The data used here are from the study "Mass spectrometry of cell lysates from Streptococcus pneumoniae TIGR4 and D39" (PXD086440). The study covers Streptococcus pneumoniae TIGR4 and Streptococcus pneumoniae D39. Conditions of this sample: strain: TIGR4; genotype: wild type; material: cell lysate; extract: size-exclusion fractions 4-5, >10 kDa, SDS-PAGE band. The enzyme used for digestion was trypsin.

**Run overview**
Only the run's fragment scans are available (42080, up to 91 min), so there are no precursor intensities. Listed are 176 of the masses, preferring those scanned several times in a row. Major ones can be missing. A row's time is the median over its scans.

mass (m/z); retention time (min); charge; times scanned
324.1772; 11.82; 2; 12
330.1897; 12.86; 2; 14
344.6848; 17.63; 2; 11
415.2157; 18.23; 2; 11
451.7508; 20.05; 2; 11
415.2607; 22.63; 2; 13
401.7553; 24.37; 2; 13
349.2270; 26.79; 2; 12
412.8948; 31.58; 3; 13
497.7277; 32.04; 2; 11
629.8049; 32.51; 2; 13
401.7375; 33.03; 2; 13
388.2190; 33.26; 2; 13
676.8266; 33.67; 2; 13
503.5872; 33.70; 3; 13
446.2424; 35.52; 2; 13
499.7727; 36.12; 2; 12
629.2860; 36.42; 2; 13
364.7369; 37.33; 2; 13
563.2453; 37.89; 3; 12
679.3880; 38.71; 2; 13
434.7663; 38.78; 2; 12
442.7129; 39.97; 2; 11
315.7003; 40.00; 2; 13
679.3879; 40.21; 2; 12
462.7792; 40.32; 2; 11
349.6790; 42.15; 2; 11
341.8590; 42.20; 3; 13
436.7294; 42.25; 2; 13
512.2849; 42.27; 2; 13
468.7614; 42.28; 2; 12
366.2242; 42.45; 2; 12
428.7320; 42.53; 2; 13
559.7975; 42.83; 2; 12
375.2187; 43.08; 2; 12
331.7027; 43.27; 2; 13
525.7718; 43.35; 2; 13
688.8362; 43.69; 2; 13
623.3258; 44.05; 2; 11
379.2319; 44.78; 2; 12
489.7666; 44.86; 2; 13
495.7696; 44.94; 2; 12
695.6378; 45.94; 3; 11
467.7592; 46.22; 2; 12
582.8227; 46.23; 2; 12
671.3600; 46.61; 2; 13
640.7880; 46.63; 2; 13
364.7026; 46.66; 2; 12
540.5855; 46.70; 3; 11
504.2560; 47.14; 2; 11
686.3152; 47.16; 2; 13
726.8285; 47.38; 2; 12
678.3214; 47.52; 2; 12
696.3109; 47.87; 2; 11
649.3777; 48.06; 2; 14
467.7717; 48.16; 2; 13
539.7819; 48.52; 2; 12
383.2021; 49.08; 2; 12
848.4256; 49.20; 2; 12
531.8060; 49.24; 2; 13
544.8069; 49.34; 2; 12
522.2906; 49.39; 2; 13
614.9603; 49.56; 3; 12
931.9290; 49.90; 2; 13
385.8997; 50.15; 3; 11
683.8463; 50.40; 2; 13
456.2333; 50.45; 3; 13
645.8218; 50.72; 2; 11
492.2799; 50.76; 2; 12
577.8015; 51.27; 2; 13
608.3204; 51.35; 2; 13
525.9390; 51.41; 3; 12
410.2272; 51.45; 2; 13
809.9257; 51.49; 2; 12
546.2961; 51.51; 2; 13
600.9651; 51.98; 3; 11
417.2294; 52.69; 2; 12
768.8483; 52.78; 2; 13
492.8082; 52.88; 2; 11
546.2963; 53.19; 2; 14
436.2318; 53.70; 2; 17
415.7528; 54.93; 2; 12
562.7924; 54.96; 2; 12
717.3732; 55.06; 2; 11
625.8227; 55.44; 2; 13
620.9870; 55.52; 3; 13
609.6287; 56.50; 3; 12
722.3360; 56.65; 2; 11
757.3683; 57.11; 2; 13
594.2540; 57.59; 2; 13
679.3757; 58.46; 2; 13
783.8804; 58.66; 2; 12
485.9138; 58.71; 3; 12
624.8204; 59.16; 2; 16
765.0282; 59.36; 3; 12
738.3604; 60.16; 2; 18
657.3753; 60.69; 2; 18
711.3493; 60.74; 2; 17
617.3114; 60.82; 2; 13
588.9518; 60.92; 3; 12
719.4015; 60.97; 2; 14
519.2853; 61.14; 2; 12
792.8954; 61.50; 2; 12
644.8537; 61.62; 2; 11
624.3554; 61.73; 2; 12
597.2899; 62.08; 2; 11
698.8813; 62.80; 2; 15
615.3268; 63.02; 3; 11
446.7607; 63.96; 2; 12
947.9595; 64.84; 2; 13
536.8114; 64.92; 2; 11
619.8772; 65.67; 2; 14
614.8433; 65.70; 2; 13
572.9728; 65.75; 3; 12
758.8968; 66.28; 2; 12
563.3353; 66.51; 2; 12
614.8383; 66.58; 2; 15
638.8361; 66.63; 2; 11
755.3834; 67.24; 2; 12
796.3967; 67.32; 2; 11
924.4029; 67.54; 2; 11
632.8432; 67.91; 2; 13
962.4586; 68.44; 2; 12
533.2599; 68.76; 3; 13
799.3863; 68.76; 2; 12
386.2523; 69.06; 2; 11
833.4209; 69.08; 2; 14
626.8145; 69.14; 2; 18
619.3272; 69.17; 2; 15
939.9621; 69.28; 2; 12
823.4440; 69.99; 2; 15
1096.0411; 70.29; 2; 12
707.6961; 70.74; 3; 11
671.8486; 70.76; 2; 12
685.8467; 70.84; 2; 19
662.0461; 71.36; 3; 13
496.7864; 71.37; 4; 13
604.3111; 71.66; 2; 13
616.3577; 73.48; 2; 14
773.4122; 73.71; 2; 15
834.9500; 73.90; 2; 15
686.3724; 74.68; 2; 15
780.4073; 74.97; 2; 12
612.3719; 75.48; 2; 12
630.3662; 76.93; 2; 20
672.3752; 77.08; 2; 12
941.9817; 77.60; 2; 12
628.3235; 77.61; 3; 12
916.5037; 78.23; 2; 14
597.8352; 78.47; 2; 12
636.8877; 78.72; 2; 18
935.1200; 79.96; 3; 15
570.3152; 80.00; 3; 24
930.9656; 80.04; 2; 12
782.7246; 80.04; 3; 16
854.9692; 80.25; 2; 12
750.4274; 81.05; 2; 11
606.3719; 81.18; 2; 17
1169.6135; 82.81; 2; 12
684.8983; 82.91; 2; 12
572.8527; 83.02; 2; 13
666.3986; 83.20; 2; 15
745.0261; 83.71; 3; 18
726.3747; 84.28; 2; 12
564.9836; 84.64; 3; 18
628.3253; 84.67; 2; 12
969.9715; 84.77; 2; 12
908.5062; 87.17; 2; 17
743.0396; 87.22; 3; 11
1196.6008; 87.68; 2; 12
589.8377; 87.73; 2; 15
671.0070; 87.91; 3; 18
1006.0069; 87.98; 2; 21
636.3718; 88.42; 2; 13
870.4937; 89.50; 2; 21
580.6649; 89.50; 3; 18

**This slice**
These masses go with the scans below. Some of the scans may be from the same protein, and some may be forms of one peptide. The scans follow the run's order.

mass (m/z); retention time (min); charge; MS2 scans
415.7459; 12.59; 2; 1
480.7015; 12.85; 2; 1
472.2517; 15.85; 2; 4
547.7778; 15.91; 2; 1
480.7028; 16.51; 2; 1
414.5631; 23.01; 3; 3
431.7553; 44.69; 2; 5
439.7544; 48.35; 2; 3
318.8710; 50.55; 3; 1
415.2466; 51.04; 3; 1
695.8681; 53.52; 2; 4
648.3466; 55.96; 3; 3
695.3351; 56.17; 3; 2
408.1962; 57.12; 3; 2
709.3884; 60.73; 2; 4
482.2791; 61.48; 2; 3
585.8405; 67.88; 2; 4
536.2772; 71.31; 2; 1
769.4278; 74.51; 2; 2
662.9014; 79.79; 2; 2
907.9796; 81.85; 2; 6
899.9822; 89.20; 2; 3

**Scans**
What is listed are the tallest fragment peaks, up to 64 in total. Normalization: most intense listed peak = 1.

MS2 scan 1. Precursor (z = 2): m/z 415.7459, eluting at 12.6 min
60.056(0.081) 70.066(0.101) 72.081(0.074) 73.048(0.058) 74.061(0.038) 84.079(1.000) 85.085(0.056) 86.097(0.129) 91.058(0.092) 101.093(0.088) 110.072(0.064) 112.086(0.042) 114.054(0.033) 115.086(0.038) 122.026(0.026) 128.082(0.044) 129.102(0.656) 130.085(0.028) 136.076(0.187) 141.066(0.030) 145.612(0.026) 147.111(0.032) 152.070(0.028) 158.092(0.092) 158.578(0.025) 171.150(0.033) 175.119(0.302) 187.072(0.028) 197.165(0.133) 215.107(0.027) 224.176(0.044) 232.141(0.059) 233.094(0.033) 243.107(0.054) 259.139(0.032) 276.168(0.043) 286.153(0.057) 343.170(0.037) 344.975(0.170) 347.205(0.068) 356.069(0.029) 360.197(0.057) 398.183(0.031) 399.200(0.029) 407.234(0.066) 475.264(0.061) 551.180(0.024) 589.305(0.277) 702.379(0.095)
Potential peptides:
  KLNQATR | 99%
Fragment annotation: {"y1": 175.119, "y5": 589.305, "immonium L/I": 86.097, "y1-NH3": 158.092, "y3": 347.205, "precursor-NH3++": 407.234, "y4": 475.264, "y5-H2O++": 286.153, "b2-H2O": 224.176, "y2": 276.168, "immonium R-NH3": 112.086, "immonium T": 74.061, "y2-NH3": 259.139}

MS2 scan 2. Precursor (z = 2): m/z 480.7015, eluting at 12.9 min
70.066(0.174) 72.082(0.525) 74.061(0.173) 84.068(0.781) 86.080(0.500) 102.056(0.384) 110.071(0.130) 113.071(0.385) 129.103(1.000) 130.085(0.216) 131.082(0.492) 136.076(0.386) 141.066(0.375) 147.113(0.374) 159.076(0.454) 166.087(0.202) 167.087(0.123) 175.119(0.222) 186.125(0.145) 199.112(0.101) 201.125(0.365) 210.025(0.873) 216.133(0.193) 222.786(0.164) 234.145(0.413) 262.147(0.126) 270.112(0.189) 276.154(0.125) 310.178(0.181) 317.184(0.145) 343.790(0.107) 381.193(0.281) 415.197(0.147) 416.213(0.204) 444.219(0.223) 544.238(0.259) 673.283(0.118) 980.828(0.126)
Potential peptides:
  GTEEYM[+15.9949]SK | 99%
Fragment annotation: {"y1-H2O": 129.103, "a2": 131.082, "b2": 159.076, "y2": 234.145, "immonium Y": 136.076, "immonium E": 102.056, "b2-H2O": 141.066, "y1": 147.113, "y4": 544.238, "y1-NH3": 130.085, "y2-H2O": 216.133, "b3-H2O": 270.112, "immonium T": 74.061, "y3-CH4SO": 317.184, "y5": 673.283}

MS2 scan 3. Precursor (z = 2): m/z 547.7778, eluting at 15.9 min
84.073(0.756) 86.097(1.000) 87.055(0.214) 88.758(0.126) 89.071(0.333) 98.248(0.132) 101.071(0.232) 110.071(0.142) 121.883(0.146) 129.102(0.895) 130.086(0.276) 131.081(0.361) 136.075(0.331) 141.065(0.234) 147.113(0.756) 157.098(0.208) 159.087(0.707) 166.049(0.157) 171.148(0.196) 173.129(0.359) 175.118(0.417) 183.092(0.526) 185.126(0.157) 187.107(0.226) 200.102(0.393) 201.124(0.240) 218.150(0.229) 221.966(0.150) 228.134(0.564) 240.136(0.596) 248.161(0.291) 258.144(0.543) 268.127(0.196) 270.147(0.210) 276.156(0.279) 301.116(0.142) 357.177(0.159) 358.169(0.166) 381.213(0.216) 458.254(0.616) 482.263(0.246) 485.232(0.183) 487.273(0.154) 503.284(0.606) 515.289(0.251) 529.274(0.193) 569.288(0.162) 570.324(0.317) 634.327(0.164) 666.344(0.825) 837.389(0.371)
Potential peptides:
  ASVGNPSTYAK | 99%
Fragment annotation: {"y1-H2O": 129.102, "y6": 666.344, "y1": 147.113, "b3-H2O": 240.136, "b3": 258.144, "a2": 131.081, "immonium Y": 136.075, "y1-NH3": 130.086, "y4": 482.263, "y2-NH3": 201.124, "b2-H2O": 141.065, "y2": 218.150, "y3": 381.213, "immonium N": 87.055, "int(SVGN)": 358.169, "y5": 569.288}

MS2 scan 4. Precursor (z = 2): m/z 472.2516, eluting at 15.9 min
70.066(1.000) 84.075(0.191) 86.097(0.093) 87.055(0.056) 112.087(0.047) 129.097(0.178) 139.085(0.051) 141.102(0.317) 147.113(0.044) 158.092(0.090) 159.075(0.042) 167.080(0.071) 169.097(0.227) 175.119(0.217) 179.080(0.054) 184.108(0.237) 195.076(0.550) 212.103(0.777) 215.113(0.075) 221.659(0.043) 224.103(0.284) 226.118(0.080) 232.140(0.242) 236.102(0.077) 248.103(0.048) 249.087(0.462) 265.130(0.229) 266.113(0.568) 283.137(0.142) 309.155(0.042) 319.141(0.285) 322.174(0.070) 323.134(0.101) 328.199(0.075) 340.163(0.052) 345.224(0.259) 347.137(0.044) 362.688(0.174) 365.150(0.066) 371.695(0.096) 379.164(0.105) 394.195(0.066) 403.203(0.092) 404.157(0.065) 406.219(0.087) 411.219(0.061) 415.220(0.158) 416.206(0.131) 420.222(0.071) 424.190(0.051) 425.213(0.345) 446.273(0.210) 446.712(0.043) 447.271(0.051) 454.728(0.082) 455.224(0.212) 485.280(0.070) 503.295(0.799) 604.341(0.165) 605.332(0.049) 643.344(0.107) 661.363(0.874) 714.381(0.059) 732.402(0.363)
Potential peptides:
  NPAGTGTIGR | 99%
Fragment annotation: {"immonium P": 70.066, "y7": 661.363, "y5": 503.295, "b2": 212.103, "b3-NH3": 266.113, "b2-NH3": 195.076, "y8": 732.402, "int(PA-CO)": 141.102, "y3": 345.224, "y2": 232.140, "a2": 184.108, "b3-H2O": 265.130, "int(PA)": 169.097, "y1": 175.119, "y4": 446.273, "y6": 604.341, "b3": 283.137, "b4-NH3": 323.134, "immonium L/I": 86.097, "y1-NH3": 158.092, "y9-H2O++": 406.219, "int(PAG)": 226.118, "y3-NH3": 328.199, "y2-NH3": 215.113, "y5-H2O": 485.280, "a1": 87.055, "b4": 340.163, "immonium R-NH3": 112.087, "int(GT)": 159.075}

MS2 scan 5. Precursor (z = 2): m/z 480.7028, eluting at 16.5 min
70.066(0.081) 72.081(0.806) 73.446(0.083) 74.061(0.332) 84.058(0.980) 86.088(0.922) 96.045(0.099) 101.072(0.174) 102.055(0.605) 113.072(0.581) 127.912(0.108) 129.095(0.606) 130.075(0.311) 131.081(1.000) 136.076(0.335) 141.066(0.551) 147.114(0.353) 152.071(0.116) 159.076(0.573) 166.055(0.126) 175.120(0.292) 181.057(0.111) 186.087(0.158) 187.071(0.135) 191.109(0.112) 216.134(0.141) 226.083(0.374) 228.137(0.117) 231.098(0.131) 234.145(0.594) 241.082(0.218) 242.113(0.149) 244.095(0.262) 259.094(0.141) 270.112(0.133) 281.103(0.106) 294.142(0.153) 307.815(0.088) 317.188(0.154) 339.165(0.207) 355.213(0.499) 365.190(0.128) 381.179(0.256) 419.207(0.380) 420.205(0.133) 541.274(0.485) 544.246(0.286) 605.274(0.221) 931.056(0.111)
The same precursor as scan 2, but 4 min later. Shared peaks include that scan's b2, y1, y2 and y4.
Potential peptides:
  GTEEYM[+15.9949]SK | 99%
Fragment annotation: {"a2": 131.081, "immonium E": 102.055, "y2": 234.145, "b2": 159.076, "b2-H2O": 141.066, "y1": 147.114, "immonium Y": 136.076, "immonium T": 74.061, "y4": 544.246, "y3": 381.179, "y2-H2O": 216.134, "b3-H2O": 270.112}

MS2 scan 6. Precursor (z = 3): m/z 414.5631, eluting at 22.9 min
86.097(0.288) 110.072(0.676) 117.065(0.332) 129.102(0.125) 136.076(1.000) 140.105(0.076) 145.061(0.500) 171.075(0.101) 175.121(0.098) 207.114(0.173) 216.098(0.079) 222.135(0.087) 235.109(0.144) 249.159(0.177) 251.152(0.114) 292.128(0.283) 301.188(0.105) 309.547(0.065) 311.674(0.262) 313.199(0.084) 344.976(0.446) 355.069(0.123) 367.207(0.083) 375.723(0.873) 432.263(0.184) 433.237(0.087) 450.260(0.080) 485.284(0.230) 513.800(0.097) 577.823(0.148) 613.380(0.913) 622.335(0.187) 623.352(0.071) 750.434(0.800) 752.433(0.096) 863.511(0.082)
Potential peptides:
  SGAYIHGVRPGK | 99%
Fragment annotation: {"immonium Y": 136.076, "y6": 613.380, "y7++": 375.723, "y7": 750.434, "immonium H": 110.072, "b2": 145.061, "a2": 117.065, "immonium L/I": 86.097, "int(GAY)": 292.128, "y8++": 432.263, "int(AY-CO)": 207.114, "y11++": 577.823, "int(AY)": 235.109, "y1-H2O": 129.102, "int(IH)": 251.152, "y3": 301.188, "y9++": 513.800, "int(GVR)": 313.199, "y7-NH3++": 367.207, "y8": 863.511, "int(HGVR)": 450.260, "b3": 216.098}

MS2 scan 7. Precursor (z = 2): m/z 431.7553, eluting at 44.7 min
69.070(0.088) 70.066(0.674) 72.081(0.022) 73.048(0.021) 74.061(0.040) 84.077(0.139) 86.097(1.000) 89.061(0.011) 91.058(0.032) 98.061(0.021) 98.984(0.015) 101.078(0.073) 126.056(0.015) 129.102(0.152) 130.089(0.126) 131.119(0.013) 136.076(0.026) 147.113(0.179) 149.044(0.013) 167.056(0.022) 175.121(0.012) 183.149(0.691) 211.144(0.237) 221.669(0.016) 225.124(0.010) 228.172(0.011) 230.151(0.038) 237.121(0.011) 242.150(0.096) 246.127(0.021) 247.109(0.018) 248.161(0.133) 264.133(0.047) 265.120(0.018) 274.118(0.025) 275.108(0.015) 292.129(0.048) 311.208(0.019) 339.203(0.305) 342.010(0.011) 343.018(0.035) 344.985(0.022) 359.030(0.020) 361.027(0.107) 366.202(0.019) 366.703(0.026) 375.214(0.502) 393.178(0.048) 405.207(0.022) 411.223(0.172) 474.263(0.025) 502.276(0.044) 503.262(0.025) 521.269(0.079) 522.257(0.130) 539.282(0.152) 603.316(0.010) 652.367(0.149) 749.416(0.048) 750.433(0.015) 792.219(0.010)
Potential peptides:
  IPIQYTK | 99%
Fragment annotation: {"immonium L/I": 86.097, "a2": 183.149, "immonium P": 70.066, "y6++": 375.214, "int(PIQ)": 339.203, "b2": 211.144, "y1": 147.113, "y3": 411.223, "y1-H2O": 129.102, "y4": 539.282, "y5": 652.367, "y2": 248.161, "y4-NH3": 522.257, "y1-NH3": 130.089, "int(IQ)": 242.150, "y4-H2O": 521.269, "int(QYT)": 393.178, "int(QY)": 292.129, "y6": 749.416, "int(QY-CO)": 264.133, "immonium T": 74.061, "y2-H2O": 230.151, "immonium Y": 136.076, "y6-NH3++": 366.703, "int(YT-H2O)": 247.109, "int(YT)": 265.120, "int(YT-CO)": 237.121, "int(PIQYT)": 603.316}

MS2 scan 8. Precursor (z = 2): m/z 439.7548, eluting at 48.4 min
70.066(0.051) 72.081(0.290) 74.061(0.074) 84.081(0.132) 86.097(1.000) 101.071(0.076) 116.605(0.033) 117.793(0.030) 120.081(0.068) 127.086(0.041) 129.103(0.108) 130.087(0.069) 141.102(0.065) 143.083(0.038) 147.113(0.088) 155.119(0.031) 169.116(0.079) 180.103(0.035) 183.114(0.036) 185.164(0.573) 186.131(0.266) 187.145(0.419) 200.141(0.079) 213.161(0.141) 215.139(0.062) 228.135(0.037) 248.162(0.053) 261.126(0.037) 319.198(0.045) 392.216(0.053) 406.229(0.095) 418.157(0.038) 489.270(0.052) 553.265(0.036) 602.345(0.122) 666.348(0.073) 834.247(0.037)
Potential peptides:
  IVIM[+15.9949]SATK | 99%
Fragment annotation: {"immonium L/I": 86.097, "a2": 185.164, "immonium V": 72.081, "b2": 213.161, "immonium K-NH3": 84.081, "y1-H2O": 129.103, "y4": 406.229, "y1": 147.113, "immonium T": 74.061, "y6": 666.348, "y1-NH3": 130.087, "y2": 248.162, "y5-CH4SO": 489.270, "y3": 319.198, "int(IM[+15.9949])": 261.126, "y5": 553.265}

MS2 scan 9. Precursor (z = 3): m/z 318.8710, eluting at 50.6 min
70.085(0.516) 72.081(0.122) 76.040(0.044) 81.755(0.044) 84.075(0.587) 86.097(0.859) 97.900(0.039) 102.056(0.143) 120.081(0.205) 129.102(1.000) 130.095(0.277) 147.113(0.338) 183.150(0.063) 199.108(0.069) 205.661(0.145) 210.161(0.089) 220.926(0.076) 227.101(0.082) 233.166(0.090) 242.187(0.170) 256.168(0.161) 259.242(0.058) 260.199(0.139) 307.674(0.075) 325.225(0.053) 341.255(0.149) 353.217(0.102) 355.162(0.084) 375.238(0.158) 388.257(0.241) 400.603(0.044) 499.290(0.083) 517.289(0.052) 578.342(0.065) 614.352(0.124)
Potential peptides:
  LKVPEGALK | 99%
Fragment annotation: {"y1-H2O": 129.102, "immonium L/I": 86.097, "y1": 147.113, "y4": 388.257, "b2": 242.187, "b3": 341.255, "immonium E": 102.056, "y2": 260.199, "y6": 614.352, "immonium V": 72.081, "int(PEGA)": 355.162, "y5-H2O": 499.290, "int(KVP)": 325.225}

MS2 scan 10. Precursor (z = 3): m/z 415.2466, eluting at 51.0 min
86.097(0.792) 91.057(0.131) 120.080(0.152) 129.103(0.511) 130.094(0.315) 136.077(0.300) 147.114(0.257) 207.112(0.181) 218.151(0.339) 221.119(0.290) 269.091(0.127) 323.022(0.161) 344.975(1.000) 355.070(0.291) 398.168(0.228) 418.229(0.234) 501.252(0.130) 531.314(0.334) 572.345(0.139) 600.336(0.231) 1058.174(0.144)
Potential peptides:
  KLGSDVLIAEAK | 90%
Fragment annotation: {"immonium L/I": 86.097, "y1-H2O": 129.103, "y2": 218.151, "y5": 531.314, "y1": 147.114, "y4": 418.229, "b6": 600.336, "a6": 572.345}

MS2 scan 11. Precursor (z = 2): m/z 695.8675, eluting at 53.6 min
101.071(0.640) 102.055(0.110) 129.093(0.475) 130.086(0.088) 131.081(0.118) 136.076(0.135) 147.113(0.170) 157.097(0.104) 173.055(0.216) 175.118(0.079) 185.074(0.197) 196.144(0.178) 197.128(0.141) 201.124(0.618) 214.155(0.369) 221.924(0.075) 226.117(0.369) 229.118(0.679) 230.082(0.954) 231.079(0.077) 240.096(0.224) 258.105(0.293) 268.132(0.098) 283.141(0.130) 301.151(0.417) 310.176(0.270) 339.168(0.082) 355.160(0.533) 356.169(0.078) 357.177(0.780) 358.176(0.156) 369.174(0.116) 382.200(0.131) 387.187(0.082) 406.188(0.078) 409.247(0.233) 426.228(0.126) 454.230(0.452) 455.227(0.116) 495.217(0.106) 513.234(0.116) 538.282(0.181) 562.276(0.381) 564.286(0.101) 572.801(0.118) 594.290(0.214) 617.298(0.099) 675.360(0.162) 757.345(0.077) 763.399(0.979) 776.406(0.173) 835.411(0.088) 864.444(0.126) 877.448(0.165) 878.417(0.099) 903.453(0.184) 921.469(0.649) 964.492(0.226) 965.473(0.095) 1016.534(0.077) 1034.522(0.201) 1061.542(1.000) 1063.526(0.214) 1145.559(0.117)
Potential peptides:
  VEQIGTPQEVYK | 99%
Fragment annotation: {"y6": 763.399, "b3": 357.177, "b2": 229.118, "y8": 921.469, "immonium Q": 101.071, "a2": 201.124, "int(PQE)": 355.160, "int(PQEV)": 454.230, "y2": 310.176, "y3": 409.247, "y8-H2O": 903.453, "y4": 538.282, "y1": 147.113, "immonium Y": 136.076, "y6++": 382.200, "y7": 864.444, "y10-H2O++": 572.801, "immonium E": 102.055, "int(PQEVY)": 617.298, "y1-NH3": 130.086, "b3-H2O": 339.168, "y9-H2O": 1016.534}

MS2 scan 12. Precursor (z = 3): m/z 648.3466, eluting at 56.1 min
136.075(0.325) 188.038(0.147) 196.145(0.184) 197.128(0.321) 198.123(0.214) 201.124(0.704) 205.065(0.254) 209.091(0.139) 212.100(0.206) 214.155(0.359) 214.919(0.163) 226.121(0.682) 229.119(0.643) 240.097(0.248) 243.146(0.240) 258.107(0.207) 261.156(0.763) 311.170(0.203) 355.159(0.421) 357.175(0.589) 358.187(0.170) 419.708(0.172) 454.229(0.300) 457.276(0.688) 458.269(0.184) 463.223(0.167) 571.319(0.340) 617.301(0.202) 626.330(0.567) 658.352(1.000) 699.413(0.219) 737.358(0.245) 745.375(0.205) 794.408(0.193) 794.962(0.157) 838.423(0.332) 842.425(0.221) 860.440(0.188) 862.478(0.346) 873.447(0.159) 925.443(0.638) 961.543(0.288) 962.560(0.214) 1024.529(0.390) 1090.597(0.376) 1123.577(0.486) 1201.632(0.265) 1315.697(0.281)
Compared with scan 11, the neutral mass is about 552.30 Da heavier. Recurring here: that scan's b2 and b3. Shifted by that mass: scan 11's y1 to 699.413 (y6 here), y2 to 862.478 (y7 here), y3 to 961.543 (y8 here), y4 to 1090.597 (y9 here), y6 to 1315.697 (y11 here).
Potential peptides:
  VEQIGTPQEVYKNPVNK | 99%
Fragment annotation: {"y11++": 658.352, "y2": 261.156, "a2": 201.124, "y4": 457.276, "b2": 229.119, "b3": 357.175, "int(PQE)": 355.159, "y9": 1090.597, "y7": 862.478, "y5": 571.319, "immonium Y": 136.075, "int(PV)": 197.128, "int(PQEV)": 454.229, "y8": 961.543, "y11": 1315.697, "y10-NH3": 1201.632, "int(EQ-H2O)": 240.097, "y2-H2O": 243.146, "y6": 699.413, "int(EQ)": 258.107, "int(NP)": 212.100, "int(NPV)": 311.170}

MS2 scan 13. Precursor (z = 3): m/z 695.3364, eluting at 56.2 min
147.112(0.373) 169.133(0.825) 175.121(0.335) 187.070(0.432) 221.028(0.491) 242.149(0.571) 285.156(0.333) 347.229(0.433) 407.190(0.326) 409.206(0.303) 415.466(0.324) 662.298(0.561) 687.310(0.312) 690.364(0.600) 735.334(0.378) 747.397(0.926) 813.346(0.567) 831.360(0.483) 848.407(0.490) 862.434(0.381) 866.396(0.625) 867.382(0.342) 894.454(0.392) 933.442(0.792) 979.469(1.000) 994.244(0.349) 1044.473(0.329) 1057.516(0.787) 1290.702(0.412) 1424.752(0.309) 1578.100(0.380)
Potential peptides:
  ENDETKNPVYFGGGSAASIK | 90%
Fragment annotation: {"y9": 747.397, "y11": 1057.516, "y8": 690.364, "b7-H2O": 813.346, "b7": 831.360, "y3": 347.229, "y10": 894.454, "y1": 147.112}

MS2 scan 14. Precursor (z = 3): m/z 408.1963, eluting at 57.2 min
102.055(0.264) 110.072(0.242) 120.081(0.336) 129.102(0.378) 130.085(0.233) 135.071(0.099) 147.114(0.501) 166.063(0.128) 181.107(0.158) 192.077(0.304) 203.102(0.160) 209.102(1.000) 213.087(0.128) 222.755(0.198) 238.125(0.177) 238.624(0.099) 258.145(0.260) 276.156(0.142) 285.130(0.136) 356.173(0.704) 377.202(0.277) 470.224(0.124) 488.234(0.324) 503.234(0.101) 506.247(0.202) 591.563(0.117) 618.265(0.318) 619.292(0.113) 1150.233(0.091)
Potential peptides:
  AHFFDVETEK | 99%
Fragment annotation: {"b2": 209.102, "b3": 356.173, "y1": 147.114, "y1-H2O": 129.102, "immonium F": 120.081, "y4-H2O": 488.234, "b5": 618.265, "y3": 377.202, "immonium E": 102.055, "y2-H2O": 258.145, "immonium H": 110.072, "y1-NH3": 130.085, "y4": 506.247, "a2": 181.107, "y2": 276.156, "b4": 503.234}

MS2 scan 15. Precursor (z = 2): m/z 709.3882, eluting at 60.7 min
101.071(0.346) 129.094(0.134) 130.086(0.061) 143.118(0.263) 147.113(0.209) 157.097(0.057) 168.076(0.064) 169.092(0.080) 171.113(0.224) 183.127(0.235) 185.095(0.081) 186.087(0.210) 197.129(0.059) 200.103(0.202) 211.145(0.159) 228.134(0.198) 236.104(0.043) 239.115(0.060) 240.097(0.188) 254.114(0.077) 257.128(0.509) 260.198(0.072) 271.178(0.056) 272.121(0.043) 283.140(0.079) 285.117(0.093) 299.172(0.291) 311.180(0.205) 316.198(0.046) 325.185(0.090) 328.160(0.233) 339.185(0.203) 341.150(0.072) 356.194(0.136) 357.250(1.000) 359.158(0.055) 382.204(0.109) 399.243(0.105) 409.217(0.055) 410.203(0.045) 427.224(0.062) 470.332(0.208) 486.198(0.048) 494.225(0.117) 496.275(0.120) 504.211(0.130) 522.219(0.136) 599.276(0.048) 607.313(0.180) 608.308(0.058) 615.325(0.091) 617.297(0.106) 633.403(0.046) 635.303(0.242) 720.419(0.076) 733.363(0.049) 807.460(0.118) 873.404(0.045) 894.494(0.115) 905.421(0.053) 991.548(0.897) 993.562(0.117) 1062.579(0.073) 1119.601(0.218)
Potential peptides:
  VAQGAPSSSYLPLK | 99%
Fragment annotation: {"y3": 357.250, "y9": 991.548, "immonium Q": 101.071, "b3": 299.172, "a2": 143.118, "int(PSSSYL)": 635.303, "int(AQGA)": 328.160, "b2": 171.113, "y11": 1119.601, "int(QG)": 186.087, "y1": 147.113, "y4": 470.332, "int(AQ)": 200.103, "int(LP)": 211.145, "b4": 356.194, "int(PSSSY)": 522.219, "y9++": 496.275, "y7": 807.460, "y8": 894.494, "y12-H2O++": 615.325, "y6": 720.419, "y10": 1062.579, "y2": 260.198, "b5": 427.224, "y1-NH3": 130.086, "a3": 271.178, "int(PSSS)": 359.158, "b5-H2O": 409.217, "y5": 633.403, "b5-NH3": 410.203}

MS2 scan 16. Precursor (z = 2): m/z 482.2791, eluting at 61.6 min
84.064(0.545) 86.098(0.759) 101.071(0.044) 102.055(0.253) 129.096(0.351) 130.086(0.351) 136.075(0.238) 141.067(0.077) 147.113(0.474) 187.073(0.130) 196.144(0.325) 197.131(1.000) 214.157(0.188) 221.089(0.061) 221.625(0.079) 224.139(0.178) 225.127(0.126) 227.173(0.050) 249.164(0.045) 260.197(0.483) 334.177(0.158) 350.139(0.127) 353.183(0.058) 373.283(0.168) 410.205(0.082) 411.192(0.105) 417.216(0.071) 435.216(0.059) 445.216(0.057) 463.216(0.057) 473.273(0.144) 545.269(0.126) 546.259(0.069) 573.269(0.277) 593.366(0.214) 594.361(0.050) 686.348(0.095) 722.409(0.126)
Potential peptides:
  QLEGYLLK | 99%
Fragment annotation: {"immonium L/I": 86.098, "y2": 260.197, "y1": 147.113, "y1-NH3": 130.086, "b5-H2O": 573.269, "immonium E": 102.055, "immonium Y": 136.075, "y5": 593.366, "a2": 214.157, "b2-H2O": 224.139, "y3": 373.283, "int(GYL)": 334.177, "precursor-H2O++": 473.273, "int(EG)": 187.073, "y6": 722.409, "b4-NH3": 411.192, "b6-H2O": 686.348, "b4-H2O": 410.205, "b3-H2O": 353.183, "int(LEGY)": 463.216, "a1": 101.071}

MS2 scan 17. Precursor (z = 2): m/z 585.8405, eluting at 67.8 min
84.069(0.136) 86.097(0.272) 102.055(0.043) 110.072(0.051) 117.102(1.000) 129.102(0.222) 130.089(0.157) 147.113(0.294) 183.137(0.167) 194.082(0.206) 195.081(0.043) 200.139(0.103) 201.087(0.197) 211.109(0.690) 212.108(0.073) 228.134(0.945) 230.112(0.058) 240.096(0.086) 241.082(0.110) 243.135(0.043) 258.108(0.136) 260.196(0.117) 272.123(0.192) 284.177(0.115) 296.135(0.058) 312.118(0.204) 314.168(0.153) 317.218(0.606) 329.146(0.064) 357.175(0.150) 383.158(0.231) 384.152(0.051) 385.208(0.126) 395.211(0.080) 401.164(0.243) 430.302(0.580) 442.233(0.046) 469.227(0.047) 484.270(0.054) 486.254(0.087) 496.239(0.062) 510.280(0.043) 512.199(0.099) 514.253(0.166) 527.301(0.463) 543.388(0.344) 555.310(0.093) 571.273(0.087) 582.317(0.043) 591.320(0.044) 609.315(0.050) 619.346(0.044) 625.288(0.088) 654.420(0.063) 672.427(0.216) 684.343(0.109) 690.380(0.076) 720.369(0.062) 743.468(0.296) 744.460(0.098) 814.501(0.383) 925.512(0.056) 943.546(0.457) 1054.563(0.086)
Potential peptides:
  VQEAAEILGLK | 99%
Fragment annotation: {"b2": 228.134, "b2-NH3": 211.109, "y3": 317.218, "y4": 430.302, "y10-H2O++": 527.301, "y9": 943.546, "y8": 814.501, "y5": 543.388, "y7": 743.468, "y1": 147.113, "immonium L/I": 86.097, "int(EAAE)": 401.164, "y1-H2O": 129.102, "y6": 672.427, "int(EA)": 201.087, "int(EAA)": 272.123, "int(AEI)": 314.168, "b3": 357.175, "int(QE)": 258.108, "int(AAEI)": 385.208, "y2": 260.196, "a2": 200.139, "int(QE-H2O)": 240.096, "int(QEA)": 329.146, "y6-H2O": 654.420, "int(QE-CO)": 230.112, "int(EI)": 243.135, "immonium E": 102.055}

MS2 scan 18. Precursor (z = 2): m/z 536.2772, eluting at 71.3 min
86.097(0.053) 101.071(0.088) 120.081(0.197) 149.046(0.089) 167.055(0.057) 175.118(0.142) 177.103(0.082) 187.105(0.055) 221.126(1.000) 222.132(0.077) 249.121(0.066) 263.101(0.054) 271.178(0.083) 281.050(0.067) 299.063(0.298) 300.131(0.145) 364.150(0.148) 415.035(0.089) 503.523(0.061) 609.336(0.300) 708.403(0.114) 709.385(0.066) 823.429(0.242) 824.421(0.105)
Potential peptides:
  TFDVASYLR | 99%
Fragment annotation: {"a2": 221.126, "y5": 609.336, "y7": 823.429, "immonium F": 120.081, "b3": 364.150, "y1": 175.118, "y6": 708.403, "y2-NH3": 271.178, "b2": 249.121, "int(FD)": 263.101, "immonium L/I": 86.097}

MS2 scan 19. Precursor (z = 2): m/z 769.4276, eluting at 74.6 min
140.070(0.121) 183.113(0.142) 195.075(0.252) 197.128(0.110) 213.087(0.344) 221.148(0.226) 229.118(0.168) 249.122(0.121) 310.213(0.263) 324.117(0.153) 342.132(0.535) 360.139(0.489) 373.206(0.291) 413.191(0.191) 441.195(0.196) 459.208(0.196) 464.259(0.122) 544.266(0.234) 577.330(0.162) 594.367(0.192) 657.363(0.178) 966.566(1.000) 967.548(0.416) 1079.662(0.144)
Potential peptides:
  ETEVIPVLLGNPEK | 90%
Fragment annotation: {"y9": 966.566, "b3-H2O": 342.132, "b3": 360.139, "b2-H2O": 213.087, "y3": 373.206, "int(VIP)": 310.213, "y5": 544.266, "b4-H2O": 441.195, "b4": 459.208, "y6": 657.363, "int(EV)": 229.118, "y10": 1079.662, "int(PV)": 197.128}

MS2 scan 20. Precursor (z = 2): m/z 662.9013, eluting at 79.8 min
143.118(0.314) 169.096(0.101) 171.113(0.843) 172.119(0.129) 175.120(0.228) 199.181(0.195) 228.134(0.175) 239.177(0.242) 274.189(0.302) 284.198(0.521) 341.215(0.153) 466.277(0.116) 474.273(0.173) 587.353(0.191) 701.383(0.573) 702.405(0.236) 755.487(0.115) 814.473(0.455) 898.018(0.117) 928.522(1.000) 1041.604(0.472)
Potential peptides:
  VALLNLNLAEVR | 99%
Fragment annotation: {"y8": 928.522, "b2": 171.113, "y6": 701.383, "b3": 284.198, "y9": 1041.604, "y7": 814.473, "a2": 143.118, "y2": 274.189, "y1": 175.120, "y5": 587.353, "int(LN)": 228.134, "y4": 474.273}

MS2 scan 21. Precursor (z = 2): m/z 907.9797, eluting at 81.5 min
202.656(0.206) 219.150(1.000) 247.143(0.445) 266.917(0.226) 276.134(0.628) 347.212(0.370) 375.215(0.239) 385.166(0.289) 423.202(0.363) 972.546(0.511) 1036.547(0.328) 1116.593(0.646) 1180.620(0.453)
Potential peptides:
  FVAGFIGSPAM[+15.9949]NFITVK | 60%
Fragment annotation: {"a2": 219.150, "int(AGF)": 276.134, "y9-CH4SO": 972.546, "y11": 1180.620, "b2": 247.143, "y9": 1036.547}

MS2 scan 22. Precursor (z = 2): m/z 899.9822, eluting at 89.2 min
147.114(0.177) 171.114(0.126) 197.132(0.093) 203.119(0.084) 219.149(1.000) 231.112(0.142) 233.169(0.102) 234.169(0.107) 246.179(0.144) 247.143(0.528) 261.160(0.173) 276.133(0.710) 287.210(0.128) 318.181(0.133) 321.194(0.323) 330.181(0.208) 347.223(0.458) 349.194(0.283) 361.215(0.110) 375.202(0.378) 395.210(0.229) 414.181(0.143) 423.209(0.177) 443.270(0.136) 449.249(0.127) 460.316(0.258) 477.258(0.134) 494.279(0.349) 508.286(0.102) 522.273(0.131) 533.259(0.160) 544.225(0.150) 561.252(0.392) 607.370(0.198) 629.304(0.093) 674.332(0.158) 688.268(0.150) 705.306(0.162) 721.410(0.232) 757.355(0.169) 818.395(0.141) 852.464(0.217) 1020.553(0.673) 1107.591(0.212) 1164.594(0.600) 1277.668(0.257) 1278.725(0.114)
Potential peptides:
  FVAGFIGSPAMNFITVK | 99%
Fragment annotation: {"a2": 219.149, "int(AGF)": 276.133, "y9": 1020.553, "y11": 1164.594, "b2": 247.143, "y3": 347.223, "int(PAMNF)": 561.252, "b4": 375.202, "a5": 494.279, "y4": 460.316, "y12": 1277.668, "y6": 721.410, "y7": 852.464, "y10": 1107.591, "y5": 607.370, "y1": 147.114, "int(FI)": 261.160, "int(PAMNFI)": 674.332, "y2": 246.179, "int(PAMN)": 414.181, "b3": 318.181, "b5": 522.273, "int(VA)": 171.114}

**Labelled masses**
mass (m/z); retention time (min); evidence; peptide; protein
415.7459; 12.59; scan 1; KLNQATR; secY
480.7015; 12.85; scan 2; GTEEYM[+15.9949]SK; secY
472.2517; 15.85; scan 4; NPAGTGTIGR; msmK
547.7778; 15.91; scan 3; ASVGNPSTYAK; Cyclic-di-AMP phosphodiesterase (A0A0H2ZQZ4)
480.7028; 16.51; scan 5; GTEEYM[+15.9949]SK; secY
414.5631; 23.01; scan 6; SGAYIHGVRPGK; secY
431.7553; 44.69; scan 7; IPIQYTK; secY
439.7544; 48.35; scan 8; IVIM[+15.9949]SATK; msmK
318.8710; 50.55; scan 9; LKVPEGALK; msmK
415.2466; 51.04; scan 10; KLGSDVLIAEAK; Cyclic-di-AMP phosphodiesterase (A0A0H2ZQZ4)
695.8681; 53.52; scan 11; VEQIGTPQEVYK; msmK
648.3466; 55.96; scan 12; VEQIGTPQEVYKNPVNK; msmK
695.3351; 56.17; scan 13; ENDETKNPVYFGGGSAASIK; Cyclic-di-AMP phosphodiesterase (A0A0H2ZQZ4)
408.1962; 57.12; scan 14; AHFFDVETEK; msmK
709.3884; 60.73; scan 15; VAQGAPSSSYLPLK; secY
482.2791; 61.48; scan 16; QLEGYLLK; secY
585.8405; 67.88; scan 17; VQEAAEILGLK; msmK
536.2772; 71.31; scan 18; TFDVASYLR; Cyclic-di-AMP phosphodiesterase (A0A0H2ZQZ4)
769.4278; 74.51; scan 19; ETEVIPVLLGNPEK; pta
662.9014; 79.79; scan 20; VALLNLNLAEVR; Cyclic-di-AMP phosphodiesterase (A0A0H2ZQZ4)
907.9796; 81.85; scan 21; FVAGFIGSPAM[+15.9949]NFITVK (uncertain); msmK, if the peptide is right
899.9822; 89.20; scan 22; FVAGFIGSPAMNFITVK; msmK

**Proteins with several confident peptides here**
- Scans 1, 2, 5, 6, 7, 15 and 16: 6 peptides of Protein translocase subunit SecY (secY, A0A0H2ZPM6). These scans cover residues 109-115, 244-264, 346-365 and 418-425 of its 436 residues.
- Scans 3, 10, 13, 18 and 20: 5 peptides of Cyclic-di-AMP phosphodiesterase (SPD_2032, A0A0H2ZQZ4). These scans cover residues 126-136, 278-289, 298-317, 510-518 and 550-561 of its 657 residues.
- Scans 4, 8, 9, 11, 12, 14, 17 and 22: 8 peptides of Sugar ABC transporter, ATP-binding protein (msmK, A0A0H2UQW6). These scans cover residues 116-126, 206-257, 270-278 and 364-373 of its 376 residues. Scan 21 may belong here too.